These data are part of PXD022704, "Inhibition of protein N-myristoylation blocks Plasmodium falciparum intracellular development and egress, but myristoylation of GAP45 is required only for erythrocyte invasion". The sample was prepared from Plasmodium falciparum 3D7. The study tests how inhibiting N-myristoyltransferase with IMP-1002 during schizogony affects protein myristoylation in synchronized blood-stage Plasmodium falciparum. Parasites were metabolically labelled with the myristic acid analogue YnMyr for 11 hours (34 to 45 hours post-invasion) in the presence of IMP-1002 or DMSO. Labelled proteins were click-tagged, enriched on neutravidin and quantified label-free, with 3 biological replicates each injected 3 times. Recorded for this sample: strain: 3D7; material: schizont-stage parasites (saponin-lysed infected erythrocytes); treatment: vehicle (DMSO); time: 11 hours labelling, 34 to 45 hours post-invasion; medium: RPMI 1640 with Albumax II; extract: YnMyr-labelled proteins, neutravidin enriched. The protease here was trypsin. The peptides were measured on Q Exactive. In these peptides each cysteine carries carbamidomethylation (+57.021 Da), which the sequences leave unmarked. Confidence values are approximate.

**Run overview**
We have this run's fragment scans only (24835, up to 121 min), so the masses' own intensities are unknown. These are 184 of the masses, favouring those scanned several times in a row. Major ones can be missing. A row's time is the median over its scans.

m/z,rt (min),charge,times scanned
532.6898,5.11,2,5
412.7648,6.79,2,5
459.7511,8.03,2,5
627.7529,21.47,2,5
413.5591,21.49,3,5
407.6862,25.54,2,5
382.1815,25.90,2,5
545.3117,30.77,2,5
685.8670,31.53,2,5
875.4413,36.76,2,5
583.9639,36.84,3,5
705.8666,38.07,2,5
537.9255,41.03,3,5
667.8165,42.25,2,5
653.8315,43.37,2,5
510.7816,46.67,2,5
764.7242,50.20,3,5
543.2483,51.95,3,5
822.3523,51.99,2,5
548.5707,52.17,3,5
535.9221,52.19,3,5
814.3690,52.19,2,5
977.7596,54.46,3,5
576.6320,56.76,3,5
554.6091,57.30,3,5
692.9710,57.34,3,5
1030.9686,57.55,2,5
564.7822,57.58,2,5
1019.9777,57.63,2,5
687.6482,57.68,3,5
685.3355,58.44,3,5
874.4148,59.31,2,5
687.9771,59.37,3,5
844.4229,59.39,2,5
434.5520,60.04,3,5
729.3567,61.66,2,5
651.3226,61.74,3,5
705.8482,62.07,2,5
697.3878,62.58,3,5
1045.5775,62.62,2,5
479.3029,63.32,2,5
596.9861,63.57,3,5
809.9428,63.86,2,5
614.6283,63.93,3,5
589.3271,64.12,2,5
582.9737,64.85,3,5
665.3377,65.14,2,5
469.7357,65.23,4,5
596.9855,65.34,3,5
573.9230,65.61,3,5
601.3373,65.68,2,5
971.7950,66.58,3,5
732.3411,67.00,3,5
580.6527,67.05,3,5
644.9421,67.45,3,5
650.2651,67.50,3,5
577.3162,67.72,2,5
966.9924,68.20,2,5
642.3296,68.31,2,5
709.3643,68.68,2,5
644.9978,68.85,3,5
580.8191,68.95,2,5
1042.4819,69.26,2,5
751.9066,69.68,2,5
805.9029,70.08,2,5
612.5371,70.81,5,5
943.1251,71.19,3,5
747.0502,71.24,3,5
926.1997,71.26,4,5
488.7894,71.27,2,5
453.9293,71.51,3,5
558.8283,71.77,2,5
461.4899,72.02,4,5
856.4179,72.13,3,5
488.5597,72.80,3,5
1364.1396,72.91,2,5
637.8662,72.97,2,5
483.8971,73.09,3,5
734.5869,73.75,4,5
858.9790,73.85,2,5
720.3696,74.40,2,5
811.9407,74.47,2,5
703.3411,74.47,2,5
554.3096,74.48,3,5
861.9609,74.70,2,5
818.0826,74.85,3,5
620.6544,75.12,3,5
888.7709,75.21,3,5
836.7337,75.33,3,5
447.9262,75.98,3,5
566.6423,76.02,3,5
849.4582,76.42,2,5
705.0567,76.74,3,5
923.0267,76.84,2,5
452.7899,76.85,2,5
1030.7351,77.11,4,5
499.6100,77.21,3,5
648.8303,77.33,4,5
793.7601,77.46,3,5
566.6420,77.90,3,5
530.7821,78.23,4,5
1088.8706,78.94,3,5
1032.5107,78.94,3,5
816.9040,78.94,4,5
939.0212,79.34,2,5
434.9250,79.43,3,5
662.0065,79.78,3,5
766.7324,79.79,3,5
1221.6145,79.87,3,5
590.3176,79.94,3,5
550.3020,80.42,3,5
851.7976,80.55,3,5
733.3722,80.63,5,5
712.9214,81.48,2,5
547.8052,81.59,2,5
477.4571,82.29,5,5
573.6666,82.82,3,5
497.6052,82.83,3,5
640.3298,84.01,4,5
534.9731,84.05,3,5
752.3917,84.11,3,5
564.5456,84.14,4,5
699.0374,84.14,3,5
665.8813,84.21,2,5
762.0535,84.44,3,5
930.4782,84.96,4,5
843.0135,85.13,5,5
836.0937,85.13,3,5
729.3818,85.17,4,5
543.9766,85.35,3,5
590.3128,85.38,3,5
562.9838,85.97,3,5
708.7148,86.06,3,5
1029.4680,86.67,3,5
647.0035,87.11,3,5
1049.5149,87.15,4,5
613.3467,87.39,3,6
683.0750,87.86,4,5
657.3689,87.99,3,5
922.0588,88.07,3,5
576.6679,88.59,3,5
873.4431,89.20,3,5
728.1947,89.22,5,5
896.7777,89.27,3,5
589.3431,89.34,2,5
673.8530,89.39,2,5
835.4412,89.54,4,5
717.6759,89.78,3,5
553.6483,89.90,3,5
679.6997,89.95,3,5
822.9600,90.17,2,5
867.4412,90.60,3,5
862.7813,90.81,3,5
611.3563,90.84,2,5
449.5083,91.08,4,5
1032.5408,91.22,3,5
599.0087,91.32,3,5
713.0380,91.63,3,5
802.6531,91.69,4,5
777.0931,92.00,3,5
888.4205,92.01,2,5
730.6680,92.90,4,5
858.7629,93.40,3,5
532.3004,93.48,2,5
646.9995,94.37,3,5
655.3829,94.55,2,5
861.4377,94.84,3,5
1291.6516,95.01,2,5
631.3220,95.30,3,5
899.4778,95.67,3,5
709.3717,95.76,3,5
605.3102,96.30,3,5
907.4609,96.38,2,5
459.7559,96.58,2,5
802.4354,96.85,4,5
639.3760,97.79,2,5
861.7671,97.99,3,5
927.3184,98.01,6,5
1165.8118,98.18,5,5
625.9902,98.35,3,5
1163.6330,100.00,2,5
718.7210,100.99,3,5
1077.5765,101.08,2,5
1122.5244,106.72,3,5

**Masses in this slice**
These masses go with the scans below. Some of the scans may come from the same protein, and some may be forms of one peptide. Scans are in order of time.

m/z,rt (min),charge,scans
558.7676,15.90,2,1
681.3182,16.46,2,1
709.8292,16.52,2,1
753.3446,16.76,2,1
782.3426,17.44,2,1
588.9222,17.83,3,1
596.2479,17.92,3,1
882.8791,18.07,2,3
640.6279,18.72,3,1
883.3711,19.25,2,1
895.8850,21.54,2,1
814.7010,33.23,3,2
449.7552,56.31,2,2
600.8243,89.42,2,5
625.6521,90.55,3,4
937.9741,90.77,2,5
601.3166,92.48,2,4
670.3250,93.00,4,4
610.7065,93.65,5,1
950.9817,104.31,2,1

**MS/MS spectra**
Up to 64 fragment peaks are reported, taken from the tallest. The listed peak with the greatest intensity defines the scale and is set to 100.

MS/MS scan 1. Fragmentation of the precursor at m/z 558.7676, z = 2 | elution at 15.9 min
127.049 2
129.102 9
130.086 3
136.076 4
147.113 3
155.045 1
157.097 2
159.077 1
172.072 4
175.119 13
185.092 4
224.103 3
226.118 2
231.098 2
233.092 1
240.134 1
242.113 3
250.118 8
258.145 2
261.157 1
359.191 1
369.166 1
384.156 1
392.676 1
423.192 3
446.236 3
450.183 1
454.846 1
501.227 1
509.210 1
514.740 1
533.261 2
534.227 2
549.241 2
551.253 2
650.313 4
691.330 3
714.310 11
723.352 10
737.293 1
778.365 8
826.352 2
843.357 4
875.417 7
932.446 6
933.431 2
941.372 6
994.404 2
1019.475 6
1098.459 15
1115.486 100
Peak annotations:
175.12: y1 +R
446.24: y4 +PSS
533.26: y5 +S
691.33: y7 +GT
778.37: y8 +S
875.42: y9 +P
932.45: y10 +G
1019.48: y11 +S
185.09: b2 +PS
242.11: b3 +G
501.23: y11-H2O^2+
224.10: b3-H2O
157.10: a2
Putative peptide: PSGPSGTSPSSR (99%)

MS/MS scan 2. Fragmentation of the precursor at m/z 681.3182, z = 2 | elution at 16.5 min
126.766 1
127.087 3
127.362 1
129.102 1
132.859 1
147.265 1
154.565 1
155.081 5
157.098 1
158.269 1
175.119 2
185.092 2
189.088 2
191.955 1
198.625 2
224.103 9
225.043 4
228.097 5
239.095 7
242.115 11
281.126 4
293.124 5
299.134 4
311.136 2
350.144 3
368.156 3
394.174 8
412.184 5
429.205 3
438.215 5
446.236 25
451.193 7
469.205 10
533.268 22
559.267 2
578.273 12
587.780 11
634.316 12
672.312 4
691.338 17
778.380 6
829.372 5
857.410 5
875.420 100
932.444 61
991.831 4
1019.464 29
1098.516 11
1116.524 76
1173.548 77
Compared with scan 1, this peptide measures about 245.10 Da heavier. Shared peaks include scan 1's y1, y4, y5, y7, y9 and y10.
Peak annotations:
175.12: y1 +R
446.24: y4 +PSS
533.27: y5 +S
634.32: y6 +T
691.34: y7 +G
875.42: y9 +PS
438.22: y9^2+
932.44: y10 +G
1116.52: y12 +PS
1173.55: y13 +G
189.09: b2 +TS
829.37: b10
429.21: y4-NH3
857.41: y9-H2O
1098.52: y12-H2O
578.27: y13-H2O^2+
228.10: b3-H2O
412.18: b5-H2O
469.21: b6-H2O
672.31: prec-H2O^2+
127.09: int. GP-CO
155.08: int. GP
157.10: int. PS-CO
185.09: int. PS
224.10: int. SGP-H2O
242.12: int. SGP
299.13: int. GPSG
Putative peptide: TSGPSGPSGTSPSSR (99%)

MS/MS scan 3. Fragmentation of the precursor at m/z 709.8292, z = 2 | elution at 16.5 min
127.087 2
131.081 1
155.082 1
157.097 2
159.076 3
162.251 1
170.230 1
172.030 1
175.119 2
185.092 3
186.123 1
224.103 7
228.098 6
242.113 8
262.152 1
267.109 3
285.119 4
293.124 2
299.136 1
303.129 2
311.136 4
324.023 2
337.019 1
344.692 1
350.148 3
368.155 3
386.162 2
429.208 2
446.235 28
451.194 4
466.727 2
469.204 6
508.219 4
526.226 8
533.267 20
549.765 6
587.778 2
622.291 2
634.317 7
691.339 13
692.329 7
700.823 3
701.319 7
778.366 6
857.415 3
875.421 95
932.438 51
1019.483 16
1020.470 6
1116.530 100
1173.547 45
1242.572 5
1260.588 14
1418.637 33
Against scan 2, the neutral mass is about 57.02 Da heavier. The peaks in common include scan 2's y4, y5, y6, y7, y9, y10, y12 and y13. Shifted by that mass, divided by the ion's charge: that scan's y9^2+ to 466.73 (y10^2+ here).
Peak annotations:
175.12: y1 +R
262.15: y2 +S
446.24: y4 +PS
533.27: y5 +S
634.32: y6 +T
691.34: y7 +G
778.37: y8 +S
875.42: y9 +P
932.44: y10 +G
466.73: y10^2+
1019.48: y11 +S
1116.53: y12 +P
1173.55: y13 +G
1260.59: y14 +S
159.08: b2 +GT
303.13: b4 +SG
429.21: y4-NH3
857.42: y9-H2O
549.77: y12-H2O^2+
1242.57: y14-H2O
622.29: y14-NH3^2+
228.10: b3-H2O
285.12: b4-H2O
469.20: b6-H2O
526.23: b7-H2O
131.08: a2
700.82: prec-H2O^2+
701.32: prec-NH3^2+
127.09: int. GP-CO
155.08: int. GP
157.10: int. PS-CO
185.09: int. PS
224.10: int. SGP-H2O
242.11: int. SGP
299.14: int. GPSG
Putative peptide: GTSGPSGPSGTSPSSR (99%)

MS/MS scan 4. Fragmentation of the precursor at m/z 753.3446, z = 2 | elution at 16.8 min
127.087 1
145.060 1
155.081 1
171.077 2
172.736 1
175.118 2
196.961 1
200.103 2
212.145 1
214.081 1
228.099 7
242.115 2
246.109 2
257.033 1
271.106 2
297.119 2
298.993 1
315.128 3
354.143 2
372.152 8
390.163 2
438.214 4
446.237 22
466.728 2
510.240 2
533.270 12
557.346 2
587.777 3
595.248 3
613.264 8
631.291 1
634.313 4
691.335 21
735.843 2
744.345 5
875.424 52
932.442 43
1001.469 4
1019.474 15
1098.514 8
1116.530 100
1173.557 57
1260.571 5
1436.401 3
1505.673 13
Compared with scan 3, the neutral mass is about 87.03 Da heavier. Shared peaks include scan 3's y7, y9, y10, y10^2+, y11, y12, y13 and y14. Shifted by that mass: that scan's b2 to 246.11 (b3 here), b4 to 390.16 (b5 here).
Peak annotations:
175.12: y1 +R
446.24: y4 +PSS
533.27: y5 +S
634.31: y6 +T
691.34: y7 +G
875.42: y9 +PS
438.21: y9^2+
932.44: y10 +G
466.73: y10^2+
1019.47: y11 +S
510.24: y11^2+
1116.53: y12 +P
1173.56: y13 +G
1260.57: y14 +S
145.06: b2 +SG
246.11: b3 +T
390.16: b5 +SG
1001.47: y11-H2O
1098.51: y12-H2O
228.10: b3-H2O
315.13: b4-H2O
372.15: b5-H2O
613.26: b8-H2O
744.35: prec-H2O^2+
1505.67: prec
127.09: int. GP-CO
155.08: int. GP
242.12: int. SGP
Putative peptide: SGTSGPSGPSGTSPSSR (99%)

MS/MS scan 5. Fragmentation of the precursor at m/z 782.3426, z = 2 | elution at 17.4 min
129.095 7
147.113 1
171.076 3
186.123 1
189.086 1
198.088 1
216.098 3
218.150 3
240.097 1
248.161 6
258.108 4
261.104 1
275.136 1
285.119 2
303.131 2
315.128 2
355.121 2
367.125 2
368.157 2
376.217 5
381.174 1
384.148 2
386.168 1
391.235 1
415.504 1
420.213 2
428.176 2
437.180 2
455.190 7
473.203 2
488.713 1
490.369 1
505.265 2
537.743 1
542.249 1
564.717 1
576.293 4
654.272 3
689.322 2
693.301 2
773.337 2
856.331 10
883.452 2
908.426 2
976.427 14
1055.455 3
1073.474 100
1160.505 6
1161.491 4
Peak annotations:
147.11: y1 +K
218.15: y2 +A
420.21: y4 +SD
693.30: y7 +ASD
976.43: y10 +PAD
488.71: y10^2+
1073.47: y11 +P
1160.51: y12 +S
189.09: b2 +TS
1055.46: y11-H2O
171.08: b2-H2O
258.11: b3-H2O
315.13: b4-H2O
386.17: b5-H2O
473.20: b6-H2O
773.34: prec-H2O^2+
198.09: int. SGA-H2O
216.10: int. SGA
303.13: int. SSGA
381.17: int. PPAD
Putative peptide: TSSGASPPADASDSDAK (99%)

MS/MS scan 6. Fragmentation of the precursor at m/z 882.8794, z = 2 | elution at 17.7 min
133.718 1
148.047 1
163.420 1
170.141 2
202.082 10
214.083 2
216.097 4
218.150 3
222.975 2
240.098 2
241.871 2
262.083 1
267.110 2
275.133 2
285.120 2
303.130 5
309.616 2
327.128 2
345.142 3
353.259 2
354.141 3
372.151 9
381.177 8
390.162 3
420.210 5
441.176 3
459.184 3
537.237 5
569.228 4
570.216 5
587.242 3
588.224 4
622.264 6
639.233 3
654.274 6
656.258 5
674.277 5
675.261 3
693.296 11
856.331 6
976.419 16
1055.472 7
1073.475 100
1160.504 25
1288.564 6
Against scan 5, the neutral mass is about 201.07 Da heavier. Shared peaks include scan 5's y2, y4, y10, y11 and y12. Moved by the same mass: scan 5's b2 to 390.16 (b4 here).
Peak annotations:
218.15: y2 +AK
420.21: y4 +SD
622.26: y6 +SD
976.42: y10
1073.48: y11 +P
537.24: y11^2+
1160.50: y12 +S
1288.56: y14 +GA
202.08: b2 +SN
303.13: b3 +T
390.16: b4 +S
1055.47: y11-H2O
285.12: b3-H2O
372.15: b4-H2O
459.18: b5-H2O
587.24: b7-H2O
588.22: b7-NH3
674.28: b8-H2O
675.26: b8-NH3
275.13: a3
216.10: int. NT
345.14: int. ADAS
381.18: int. PPAD
Putative peptide: SNTSSGASPPADASDSDAK (99%)

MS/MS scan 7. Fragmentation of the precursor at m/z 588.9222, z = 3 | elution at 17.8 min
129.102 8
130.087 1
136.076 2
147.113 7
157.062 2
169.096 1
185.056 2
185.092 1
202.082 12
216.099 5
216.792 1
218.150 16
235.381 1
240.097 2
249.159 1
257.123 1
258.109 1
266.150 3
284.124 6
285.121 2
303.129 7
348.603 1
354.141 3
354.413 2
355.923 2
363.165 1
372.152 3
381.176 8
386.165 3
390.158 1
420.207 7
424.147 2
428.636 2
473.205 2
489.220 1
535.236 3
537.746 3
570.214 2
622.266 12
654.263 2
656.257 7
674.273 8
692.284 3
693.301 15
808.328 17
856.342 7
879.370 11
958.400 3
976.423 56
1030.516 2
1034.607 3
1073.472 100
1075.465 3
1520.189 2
Same neutral mass as scan 6, in a different charge state and at about the same time. Recurring here: scan 6's b2, b3, b4, y2, y4, y6, y10 and y11.
Peak annotations:
147.11: y1 +K
218.15: y2 +A
420.21: y4 +SD
535.24: y5 +D
622.27: y6 +S
693.30: y7 +A
808.33: y8 +D
879.37: y9 +A
976.42: y10 +P
1073.47: y11 +P
202.08: b2 +SN
303.13: b3 +T
390.16: b4 +S
692.28: b8
129.10: y1-H2O
130.09: y1-NH3
958.40: y10-H2O
185.06: b2-NH3
285.12: b3-H2O
372.15: b4-H2O
674.27: b8-H2O
169.10: int. PA
185.09: int. SP
216.10: int. NT
258.11: int. ADA
266.15: int. PPA
284.12: int. PAD
381.18: int. PPAD
Putative peptide: SNTSSGASPPADASDSDAK (99%)

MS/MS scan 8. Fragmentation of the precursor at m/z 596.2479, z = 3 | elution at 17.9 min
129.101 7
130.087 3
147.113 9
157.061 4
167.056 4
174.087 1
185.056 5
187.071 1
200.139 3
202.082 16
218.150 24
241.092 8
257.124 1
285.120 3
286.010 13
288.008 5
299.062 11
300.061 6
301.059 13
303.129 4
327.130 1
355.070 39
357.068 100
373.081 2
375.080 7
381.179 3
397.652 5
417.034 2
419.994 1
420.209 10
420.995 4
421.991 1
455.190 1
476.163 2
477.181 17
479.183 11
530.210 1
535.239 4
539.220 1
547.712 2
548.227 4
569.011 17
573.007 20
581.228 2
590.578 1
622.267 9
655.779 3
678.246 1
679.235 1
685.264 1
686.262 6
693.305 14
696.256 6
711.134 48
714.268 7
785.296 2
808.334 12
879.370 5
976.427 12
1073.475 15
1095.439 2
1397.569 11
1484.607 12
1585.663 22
Peak annotations: none made
Putative peptide: no confident match

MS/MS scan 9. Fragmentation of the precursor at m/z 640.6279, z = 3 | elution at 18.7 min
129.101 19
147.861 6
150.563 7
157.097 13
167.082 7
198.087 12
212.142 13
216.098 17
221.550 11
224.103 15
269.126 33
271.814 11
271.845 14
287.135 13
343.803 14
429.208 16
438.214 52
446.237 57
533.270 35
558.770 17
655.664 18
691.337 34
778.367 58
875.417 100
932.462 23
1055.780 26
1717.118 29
Relative to scan 4, this peptide measures about 414.19 Da heavier. Shared peaks include scan 4's y4, y5, y7, y9 and y9^2+.
Peak annotations:
446.24: y4
533.27: y5 +S
691.34: y7 +GT
778.37: y8 +S
875.42: y9 +P
438.21: y9^2+
558.77: y12^2+ +PSG
216.10: b3 +GAS
287.14: b4 +A
429.21: y4-NH3
198.09: b3-H2O
269.13: b4-H2O
Putative peptide: GASAQSGTSGPSGPSGTSPSSR (90%)

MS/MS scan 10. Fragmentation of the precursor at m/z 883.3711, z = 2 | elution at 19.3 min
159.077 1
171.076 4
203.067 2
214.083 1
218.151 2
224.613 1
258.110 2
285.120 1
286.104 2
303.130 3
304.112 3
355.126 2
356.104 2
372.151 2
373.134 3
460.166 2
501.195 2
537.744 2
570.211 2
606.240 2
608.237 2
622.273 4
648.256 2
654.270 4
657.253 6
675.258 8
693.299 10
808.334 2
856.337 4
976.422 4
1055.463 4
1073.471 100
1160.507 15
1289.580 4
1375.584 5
Compared with scan 7, this peptide measures about 0.98 Da heavier. The peaks in common include scan 7's y2, y6, y7, y8, y10 and y11. Moved by the same mass: that scan's b2 to 203.07, b3 to 304.11.
Peak annotations:
218.15: y2 +AK
622.27: y6
693.30: y7 +A
808.33: y8 +D
976.42: y10 +PA
1073.47: y11 +P
1160.51: y12 +S
1375.58: y15 +SGA
203.07: b2 +SN(+0.98)
304.11: b3 +T
606.24: b7
1055.46: y11-H2O
286.10: b3-H2O
373.13: b4-H2O
460.17: b5-H2O
675.26: b8-H2O
159.08: int. AS
258.11: int. ADA
303.13: int. SSGA
Putative peptide: SN(+0.98)TSSGASPPADASDSDAK (95%)

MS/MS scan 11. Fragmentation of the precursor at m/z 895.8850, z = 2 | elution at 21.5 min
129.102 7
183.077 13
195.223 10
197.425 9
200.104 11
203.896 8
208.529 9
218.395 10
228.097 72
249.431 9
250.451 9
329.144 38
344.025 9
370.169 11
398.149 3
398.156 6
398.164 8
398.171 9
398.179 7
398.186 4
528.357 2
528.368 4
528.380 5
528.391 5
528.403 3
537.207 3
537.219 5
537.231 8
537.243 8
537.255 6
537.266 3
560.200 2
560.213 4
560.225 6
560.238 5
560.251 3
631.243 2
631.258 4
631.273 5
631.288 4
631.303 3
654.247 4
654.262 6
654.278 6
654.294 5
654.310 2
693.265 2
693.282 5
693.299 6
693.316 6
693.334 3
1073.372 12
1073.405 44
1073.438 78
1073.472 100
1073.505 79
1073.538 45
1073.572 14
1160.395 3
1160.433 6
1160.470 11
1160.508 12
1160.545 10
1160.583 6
Peak annotations:
693.30: y7
1073.47: y11
537.24: y11^2+
1160.51: y12 +S
228.10: b2 +(+26.02)-SN
329.14: b3 +T
560.23: b6 +SSG
631.27: b7 +A
129.10: y1-H2O
398.16: b4-H2O
200.10: a2
Putative peptide: (+26.02)-SNTSSGASPPADASDSDAK (40%)

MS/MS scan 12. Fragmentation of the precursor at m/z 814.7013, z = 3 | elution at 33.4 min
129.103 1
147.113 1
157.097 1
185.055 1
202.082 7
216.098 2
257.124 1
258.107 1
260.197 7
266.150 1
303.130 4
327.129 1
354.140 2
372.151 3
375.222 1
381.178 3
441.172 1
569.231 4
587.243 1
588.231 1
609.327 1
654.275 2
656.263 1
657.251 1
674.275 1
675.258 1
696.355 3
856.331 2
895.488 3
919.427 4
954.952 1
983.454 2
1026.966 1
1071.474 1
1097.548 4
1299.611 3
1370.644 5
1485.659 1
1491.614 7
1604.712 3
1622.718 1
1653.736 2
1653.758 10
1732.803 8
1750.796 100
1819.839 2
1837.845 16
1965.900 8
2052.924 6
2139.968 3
Relative to scan 7, the neutral mass is about 677.34 Da heavier. Shared peaks include that scan's b2, b3 and y1. Moved by the same mass: that scan's y2 to 895.49 (y8 here), y4 to 1097.55 (y10 here), y6 to 1299.61 (y12 here), y7 to 1370.64 (y13 here), y8 to 1485.66 (y14 here).
Peak annotations:
147.11: y1 +K
260.20: y2 +L
375.22: y3 +D
609.33: y5 +YA
696.36: y6 +S
895.49: y8 +AK
1097.55: y10 +SD
1299.61: y12 +SD
1370.64: y13 +A
1485.66: y14 +D
1653.76: y16 +PA
1837.85: y18 +SP
919.43: y18^2+
954.95: y19^2+ +A
1965.90: y20 +G
983.45: y20^2+
2052.92: y21 +S
1026.97: y21^2+
2139.97: y22 +S
202.08: b2 +SN
303.13: b3 +T
129.10: y1-H2O
1732.80: y17-H2O
1819.84: y18-H2O
185.06: b2-NH3
372.15: b4-H2O
587.24: b7-H2O
588.23: b7-NH3
674.28: b8-H2O
675.26: b8-NH3
216.10: int. NT
258.11: int. ADA
266.15: int. PPA
381.18: int. PPAD
Putative peptide: SNTSSGASPPADASDSDAKSYADLK (99%)

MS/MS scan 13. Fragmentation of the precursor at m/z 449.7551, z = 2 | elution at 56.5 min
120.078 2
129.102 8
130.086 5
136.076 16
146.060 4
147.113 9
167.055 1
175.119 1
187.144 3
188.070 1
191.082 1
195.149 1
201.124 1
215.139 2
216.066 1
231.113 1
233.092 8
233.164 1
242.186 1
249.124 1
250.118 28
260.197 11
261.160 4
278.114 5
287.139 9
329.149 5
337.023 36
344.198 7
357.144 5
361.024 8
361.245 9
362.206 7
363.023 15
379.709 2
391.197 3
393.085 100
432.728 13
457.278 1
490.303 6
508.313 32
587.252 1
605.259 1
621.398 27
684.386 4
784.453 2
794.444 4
Peak annotations:
147.11: y1 +K
260.20: y2 +I
361.25: y3 +T
508.31: y4 +F
621.40: y5 +L
784.45: y6 +Y
278.11: b2 +NY
391.20: b3 +L
129.10: y1-H2O
130.09: y1-NH3
242.19: y2-H2O
490.30: y4-H2O
250.12: a2
344.20: int. LFT-H2O
362.21: int. LFT
136.08: imm. Y
Putative peptide: NYLFTIK (99%)

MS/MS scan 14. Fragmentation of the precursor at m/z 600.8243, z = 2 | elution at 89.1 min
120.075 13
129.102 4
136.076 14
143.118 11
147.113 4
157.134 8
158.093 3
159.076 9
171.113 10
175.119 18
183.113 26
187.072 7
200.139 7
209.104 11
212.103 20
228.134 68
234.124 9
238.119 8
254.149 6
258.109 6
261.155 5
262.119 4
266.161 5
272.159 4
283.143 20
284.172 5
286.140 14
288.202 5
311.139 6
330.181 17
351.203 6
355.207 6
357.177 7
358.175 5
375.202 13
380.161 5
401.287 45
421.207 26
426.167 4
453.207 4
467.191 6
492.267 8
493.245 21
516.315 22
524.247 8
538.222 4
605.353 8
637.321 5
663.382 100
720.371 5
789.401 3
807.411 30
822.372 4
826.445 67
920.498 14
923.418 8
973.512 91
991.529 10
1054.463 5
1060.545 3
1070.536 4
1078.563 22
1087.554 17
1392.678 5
Peak annotations:
175.12: y1 +R
288.20: y2 +L
401.29: y3 +L
516.32: y4 +D
663.38: y5 +F
826.45: y6 +Y
973.51: y7 +F
1087.55: y8 +N
228.13: b2 +LN
375.20: b3 +F
158.09: y1-NH3
1070.54: y8-NH3
358.18: b3-NH3
200.14: a2
234.12: int. NF-CO
262.12: int. NF
283.14: int. FY-CO
311.14: int. FY
426.17: int. YFD
136.08: imm. Y
Putative peptide: LNFYFDLLR (99%)
Likely interfering peptide: VADALTNAVAHVDDMPNALSALSDLHAHK (5+, m/z 600.10): y1 147.11, b2 171.11, y2 284.17, b3 286.14, y3 355.21, b4 357.18, y4 492.27, y5 605.35, y7 807.41, y8 920.50, y9 991.53, y10 1078.56, b14 1392.68

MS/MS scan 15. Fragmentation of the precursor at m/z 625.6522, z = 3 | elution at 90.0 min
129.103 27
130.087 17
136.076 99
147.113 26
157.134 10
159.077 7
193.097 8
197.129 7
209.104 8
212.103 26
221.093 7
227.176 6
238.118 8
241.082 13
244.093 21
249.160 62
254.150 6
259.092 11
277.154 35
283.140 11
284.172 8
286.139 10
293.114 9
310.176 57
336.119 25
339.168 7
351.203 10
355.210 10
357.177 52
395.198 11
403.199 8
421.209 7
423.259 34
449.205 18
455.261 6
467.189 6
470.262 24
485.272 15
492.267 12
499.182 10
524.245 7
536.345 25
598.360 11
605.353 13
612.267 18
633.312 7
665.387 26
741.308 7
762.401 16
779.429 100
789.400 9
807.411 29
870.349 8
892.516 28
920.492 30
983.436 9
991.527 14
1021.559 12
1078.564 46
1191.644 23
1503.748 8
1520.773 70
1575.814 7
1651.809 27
Peak annotations:
147.11: y1 +K
310.18: y2 +Y
423.26: y3 +L
536.35: y4 +L
665.39: y5 +E
779.43: y6 +N
892.52: y7 +I
1021.56: y8 +E
277.15: b2 +YL
983.44: b8
129.10: y1-H2O
130.09: y1-NH3
762.40: y6-NH3
249.16: a2
193.10: int. GY-CO
221.09: int. GY
227.18: int. LI
241.08: int. EE-H2O
244.09: int. NE
259.09: int. EE
286.14: int. IDG
293.11: int. YE
336.12: int. DGY
339.17: int. EIN-H2O
357.18: int. EIN
449.21: int. IDGY
470.26: int. INEL
136.08: imm. Y
Putative peptide: YLIDGYEEINELLYK (99%)
Likely interfering peptide: KVADALTNAVAHVDDMPNALSALSDLHAHK (5+, m/z 625.72): y2 284.17, y3 355.21, b5 485.27, y4 492.27, b6 598.36, y5 605.35, y7 807.41, y8 920.49, y9 991.53, y10 1078.56, b12 1191.64, b15 1520.77, b16 1651.81

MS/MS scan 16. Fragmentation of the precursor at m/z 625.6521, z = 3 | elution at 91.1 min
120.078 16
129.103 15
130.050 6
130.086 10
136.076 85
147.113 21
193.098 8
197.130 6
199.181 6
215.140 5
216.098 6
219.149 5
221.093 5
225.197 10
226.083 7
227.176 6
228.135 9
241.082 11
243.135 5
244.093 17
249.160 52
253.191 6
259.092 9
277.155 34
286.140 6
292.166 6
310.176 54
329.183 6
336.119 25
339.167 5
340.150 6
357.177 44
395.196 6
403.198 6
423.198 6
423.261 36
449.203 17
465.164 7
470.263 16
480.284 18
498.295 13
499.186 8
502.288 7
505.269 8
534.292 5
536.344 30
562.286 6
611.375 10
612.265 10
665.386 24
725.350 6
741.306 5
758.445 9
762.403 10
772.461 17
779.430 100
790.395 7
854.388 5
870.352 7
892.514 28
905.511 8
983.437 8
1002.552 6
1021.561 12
The same precursor as scan 15. Recurring here: that scan's y1, y2, y3, y4, y5, y6, y7 and y8.
Peak annotations:
147.11: y1 +K
310.18: y2 +Y
423.26: y3 +L
536.34: y4 +L
665.39: y5 +E
779.43: y6 +N
892.51: y7 +I
1021.56: y8 +E
277.16: b2 +YL
505.27: b4 +ID
562.29: b5 +G
725.35: b6 +Y
854.39: b7 +E
983.44: b8 +E
129.10: y1-H2O
130.09: y1-NH3
292.17: y2-H2O
762.40: y6-NH3
249.16: a2
534.29: a5
193.10: int. GY-CO
199.18: int. LI-CO
215.14: int. EI-CO
216.10: int. NE-CO
221.09: int. GY
226.08: int. NE-H2O
227.18: int. LI
228.14: int. IN
241.08: int. EE-H2O
243.14: int. EI
244.09: int. NE
259.09: int. EE
286.14: int. IDG
336.12: int. DGY
339.17: int. EIN-H2O
357.18: int. EIN
449.20: int. IDGY
465.16: int. DGYE
470.26: int. INEL
136.08: imm. Y
Putative peptide: YLIDGYEEINELLYK (99%)

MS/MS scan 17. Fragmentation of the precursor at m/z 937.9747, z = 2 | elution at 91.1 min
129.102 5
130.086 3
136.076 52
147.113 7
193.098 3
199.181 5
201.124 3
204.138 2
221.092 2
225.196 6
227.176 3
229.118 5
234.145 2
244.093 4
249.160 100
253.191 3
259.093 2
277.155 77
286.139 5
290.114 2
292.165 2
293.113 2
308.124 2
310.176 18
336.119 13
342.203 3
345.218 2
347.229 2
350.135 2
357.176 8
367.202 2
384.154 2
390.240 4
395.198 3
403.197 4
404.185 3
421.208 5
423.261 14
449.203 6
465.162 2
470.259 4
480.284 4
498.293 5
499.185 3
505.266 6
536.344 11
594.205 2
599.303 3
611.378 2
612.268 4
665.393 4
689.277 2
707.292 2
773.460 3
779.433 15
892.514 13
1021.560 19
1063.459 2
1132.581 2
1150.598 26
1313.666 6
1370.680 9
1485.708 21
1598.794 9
The same neutral mass as scan 15, at another charge. Shared peaks include that scan's y1, y2, y3, y4, y5, y6, y7 and y8.
Peak annotations:
147.11: y1 +K
310.18: y2 +Y
423.26: y3 +L
536.34: y4 +L
665.39: y5 +E
779.43: y6 +N
892.51: y7 +I
1021.56: y8 +E
1150.60: y9 +E
1313.67: y10 +Y
1370.68: y11 +G
1485.71: y12 +D
1598.79: y13 +I
277.16: b2 +YL
390.24: b3 +I
505.27: b4 +D
129.10: y1-H2O
130.09: y1-NH3
292.17: y2-H2O
1132.58: y9-H2O
249.16: a2
193.10: int. GY-CO
199.18: int. LI-CO
201.12: int. ID-CO
221.09: int. GY
227.18: int. LI
229.12: int. ID
244.09: int. NE
259.09: int. EE
286.14: int. IDG
293.11: int. YE
336.12: int. DGY
342.20: int. LID
350.14: int. GYE
357.18: int. EIN
449.20: int. IDGY
465.16: int. DGYE
470.26: int. INEL
136.08: imm. Y
Putative peptide: YLIDGYEEINELLYK (99%)

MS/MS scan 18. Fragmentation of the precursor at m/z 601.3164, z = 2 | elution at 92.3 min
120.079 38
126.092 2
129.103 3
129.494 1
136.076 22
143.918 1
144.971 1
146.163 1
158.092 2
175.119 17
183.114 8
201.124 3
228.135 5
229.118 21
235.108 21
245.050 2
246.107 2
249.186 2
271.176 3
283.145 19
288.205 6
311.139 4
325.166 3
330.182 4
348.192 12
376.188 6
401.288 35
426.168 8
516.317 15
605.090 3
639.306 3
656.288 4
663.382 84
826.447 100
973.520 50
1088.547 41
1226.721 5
Relative to scan 14, the neutral mass is about 0.98 Da heavier. Shared peaks include that scan's y1, y2, y3, y4, y5, y6 and y7. Shifted by that mass: scan 14's b2 to 229.12, b3 to 376.19, y8 to 1088.55.
Peak annotations:
175.12: y1 +R
288.21: y2 +L
401.29: y3 +L
516.32: y4 +D
663.38: y5 +F
826.45: y6 +Y
973.52: y7 +F
1088.55: y8 +N(+0.98)
229.12: b2 +LN(+0.98)
376.19: b3 +F
158.09: y1-NH3
271.18: y2-NH3
201.12: a2
348.19: a3
283.15: int. FY-CO
311.14: int. FY
426.17: int. N(+0.98)FY
120.08: imm. F
136.08: imm. Y
Putative peptide: LN(+0.98)FYFDLLR (99%)

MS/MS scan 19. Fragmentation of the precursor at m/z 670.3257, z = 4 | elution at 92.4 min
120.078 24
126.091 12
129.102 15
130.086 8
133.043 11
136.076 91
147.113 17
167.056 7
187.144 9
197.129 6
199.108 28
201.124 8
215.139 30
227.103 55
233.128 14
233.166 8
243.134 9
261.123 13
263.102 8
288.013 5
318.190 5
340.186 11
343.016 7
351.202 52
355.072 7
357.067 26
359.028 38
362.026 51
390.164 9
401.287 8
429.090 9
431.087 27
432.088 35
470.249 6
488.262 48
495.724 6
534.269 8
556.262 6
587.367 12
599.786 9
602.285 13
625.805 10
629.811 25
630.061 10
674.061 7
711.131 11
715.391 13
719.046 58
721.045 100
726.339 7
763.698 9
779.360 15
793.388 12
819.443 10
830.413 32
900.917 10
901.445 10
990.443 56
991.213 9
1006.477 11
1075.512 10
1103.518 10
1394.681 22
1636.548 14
Peak annotations:
147.11: y1 +K
351.20: y3 +GF
488.26: y4 +H
201.12: y5^3+ +I
715.39: y6 +N
830.41: y7 +D
990.44: y8 +C
495.72: y8^2+
1103.52: y9 +L
793.39: y13^2+
900.92: y15^2+ +TN
763.70: y19^3+
261.12: b2 +YP
390.16: b3 +E
129.10: y1-H2O
130.09: y1-NH3
470.25: y4-H2O
1006.48: y17-NH3^2+
1075.51: b9-H2O
779.36: b13-H2O^2+
233.13: a2
340.19: int. PEL
133.04: imm. C(cam)
136.08: imm. Y
Putative peptide: YPELFDLTNHMLTLCDNIHGFK (99%)

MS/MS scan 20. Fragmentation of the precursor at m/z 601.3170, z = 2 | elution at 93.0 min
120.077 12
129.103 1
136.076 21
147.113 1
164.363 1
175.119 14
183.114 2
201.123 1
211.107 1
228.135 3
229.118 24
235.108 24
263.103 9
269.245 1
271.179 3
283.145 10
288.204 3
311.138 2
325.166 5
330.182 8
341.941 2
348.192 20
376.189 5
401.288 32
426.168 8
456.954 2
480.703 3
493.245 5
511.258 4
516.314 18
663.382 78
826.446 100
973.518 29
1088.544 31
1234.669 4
The same precursor as scan 18. Shared peaks include that scan's y1, y2, y3, y4, y5, y6, y7 and y8.
Peak annotations:
175.12: y1 +R
288.20: y2 +L
401.29: y3 +L
516.31: y4 +D
663.38: y5 +F
826.45: y6 +Y
973.52: y7 +F
1088.54: y8 +N(+0.98)
229.12: b2 +LN(+0.98)
376.19: b3 +F
271.18: y2-NH3
211.11: b2-H2O
201.12: a2
348.19: a3
235.11: int. N(+0.98)F-CO
263.10: int. N(+0.98)F
283.15: int. FY-CO
311.14: int. FY
426.17: int. N(+0.98)FY
136.08: imm. Y
Putative peptide: LN(+0.98)FYFDLLR (99%)

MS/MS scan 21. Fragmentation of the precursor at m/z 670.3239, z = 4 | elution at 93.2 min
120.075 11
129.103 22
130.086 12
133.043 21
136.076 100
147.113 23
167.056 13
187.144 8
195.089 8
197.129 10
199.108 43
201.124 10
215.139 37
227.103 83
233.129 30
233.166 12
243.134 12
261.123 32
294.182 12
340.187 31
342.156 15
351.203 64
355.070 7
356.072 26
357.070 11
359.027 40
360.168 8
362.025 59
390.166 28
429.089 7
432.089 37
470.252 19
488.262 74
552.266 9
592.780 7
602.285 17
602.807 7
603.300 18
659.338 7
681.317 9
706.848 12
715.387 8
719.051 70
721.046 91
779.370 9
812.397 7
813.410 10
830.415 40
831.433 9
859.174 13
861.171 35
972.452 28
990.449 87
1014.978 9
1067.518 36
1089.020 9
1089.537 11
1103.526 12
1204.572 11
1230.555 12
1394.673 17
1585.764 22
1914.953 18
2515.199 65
Same precursor as scan 19. The peaks in common include scan 19's y1, y3, y4, y5^3+, y6, y7, y8 and y9.
Peak annotations:
147.11: y1 +K
294.18: y2 +F
351.20: y3 +G
488.26: y4 +H
201.12: y5^3+ +I
715.39: y6 +N
830.42: y7 +D
990.45: y8 +C
1103.53: y9 +L
552.27: y9^2+
1204.57: y10 +T
659.34: y11^2+ +L
1585.76: y13 +HM
1014.98: y17^2+
2515.20: y21
261.12: b2 +YP
390.17: b3 +E
1230.56: b10
681.32: b11^2+ +M
129.10: y1-H2O
130.09: y1-NH3
470.25: y4-H2O
812.40: y7-H2O
972.45: y8-H2O
779.37: b13-H2O^2+
233.13: a2
187.14: int. LT-CO
195.09: int. HG
197.13: int. LT-H2O
199.11: int. PE-CO
215.14: int. LT
227.10: int. PE
243.13: int. EL
340.19: int. PEL
342.16: int. HGF
602.29: int. PELFD
133.04: imm. C(cam)
136.08: imm. Y
Putative peptide: YPELFDLTNHMLTLCDNIHGFK (99%)

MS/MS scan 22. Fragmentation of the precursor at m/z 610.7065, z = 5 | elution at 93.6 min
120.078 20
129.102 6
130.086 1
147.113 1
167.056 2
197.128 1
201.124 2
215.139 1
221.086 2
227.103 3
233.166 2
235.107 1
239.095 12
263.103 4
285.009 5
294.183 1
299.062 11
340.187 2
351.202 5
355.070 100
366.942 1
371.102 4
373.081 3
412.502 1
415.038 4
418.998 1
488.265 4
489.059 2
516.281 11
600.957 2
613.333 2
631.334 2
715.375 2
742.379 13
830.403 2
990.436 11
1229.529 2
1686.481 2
Peak annotations:
147.11: y1 +K
294.18: y2 +F
351.20: y3 +G
488.27: y4 +H
715.38: y6 +NI
830.40: y7 +D
990.44: y8 +C
600.96: y15^3+
631.33: b5
129.10: y1-H2O
130.09: y1-NH3
516.28: b4-H2O
613.33: b5-H2O
742.38: b6-H2O
215.14: a2
340.19: int. PEL
120.08: imm. F
Putative peptide: ELKYPELFDLTNHMLTLCDNIHGFK as its M+1 isotope (90%)

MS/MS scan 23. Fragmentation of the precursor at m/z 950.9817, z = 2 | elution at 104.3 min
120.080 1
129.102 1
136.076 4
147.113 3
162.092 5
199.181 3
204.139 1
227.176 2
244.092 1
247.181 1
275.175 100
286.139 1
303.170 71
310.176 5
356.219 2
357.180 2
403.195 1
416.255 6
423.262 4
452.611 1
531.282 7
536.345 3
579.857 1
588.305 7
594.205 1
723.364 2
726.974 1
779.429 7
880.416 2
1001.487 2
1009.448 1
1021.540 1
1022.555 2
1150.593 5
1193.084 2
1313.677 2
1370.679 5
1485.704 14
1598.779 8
Compared with scan 17, this peptide measures about 26.01 Da heavier. Recurring here: scan 17's y4, y6, y8, y9, y10, y11, y12 and y13. Moved by the same mass: that scan's b2 to 303.17, b3 to 416.26, b4 to 531.28.
Peak annotations:
147.11: y1 +K
310.18: y2 +Y
423.26: y3 +L
536.35: y4 +L
779.43: y6 +NE
1021.54: y8 +EI
1150.59: y9 +E
1313.68: y10 +Y
1370.68: y11 +G
1485.70: y12 +D
1598.78: y13 +I
303.17: b2 +(+26.02)-YL
416.26: b3 +I
531.28: b4 +D
588.31: b5 +G
880.42: b7 +YE
1009.45: b8 +E
129.10: y1-H2O
162.09: a1
275.18: a2
199.18: int. LI-CO
227.18: int. LI
244.09: int. NE
286.14: int. IDG
356.22: int. ELL
357.18: int. EIN
136.08: imm. Y
Putative peptide: (+26.02)-YLIDGYEEINELLYK (85%)

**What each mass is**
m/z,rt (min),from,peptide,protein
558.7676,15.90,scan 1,PSGPSGTSPSSR,MSP1
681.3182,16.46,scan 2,TSGPSGPSGTSPSSR,MSP1
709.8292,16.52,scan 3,GTSGPSGPSGTSPSSR,MSP1
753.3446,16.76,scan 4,SGTSGPSGPSGTSPSSR,MSP1
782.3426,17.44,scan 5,TSSGASPPADASDSDAK,MSP1
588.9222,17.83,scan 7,SNTSSGASPPADASDSDAK,MSP1
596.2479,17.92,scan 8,unassigned,-
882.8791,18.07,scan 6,SNTSSGASPPADASDSDAK,MSP1
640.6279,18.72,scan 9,GASAQSGTSGPSGPSGTSPSSR,MSP1
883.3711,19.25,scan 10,SN(+0.98)TSSGASPPADASDSDAK,MSP1
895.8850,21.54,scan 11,(+26.02)-SNTSSGASPPADASDSDAK (only a guess),"MSP1, if the peptide is right"
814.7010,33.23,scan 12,SNTSSGASPPADASDSDAKSYADLK,MSP1
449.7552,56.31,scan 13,NYLFTIK,MSP1
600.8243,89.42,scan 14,LNFYFDLLR,MSP1
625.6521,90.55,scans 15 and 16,YLIDGYEEINELLYK,MSP1
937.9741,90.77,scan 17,YLIDGYEEINELLYK,MSP1
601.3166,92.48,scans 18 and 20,LN(+0.98)FYFDLLR,MSP1
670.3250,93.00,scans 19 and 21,YPELFDLTNHMLTLCDNIHGFK,MSP1
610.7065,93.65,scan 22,ELKYPELFDLTNHMLTLCDNIHGFK as its M+1 isotope,MSP1
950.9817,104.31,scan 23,(+26.02)-YLIDGYEEINELLYK,MSP1

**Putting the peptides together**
- Scans 1, 2, 3, 4, 5, 6, 7, 9, 10, 12, 13, 14, 15, 16, 17, 18, 19, 20, 21, 22 and 23: 13 peptides of Merozoite surface protein 1 (MSP1, Q8I0U8). These scans cover residues 92-113, 120-144 and 149-204 of its 1720 residues. Scan 11 may belong here too.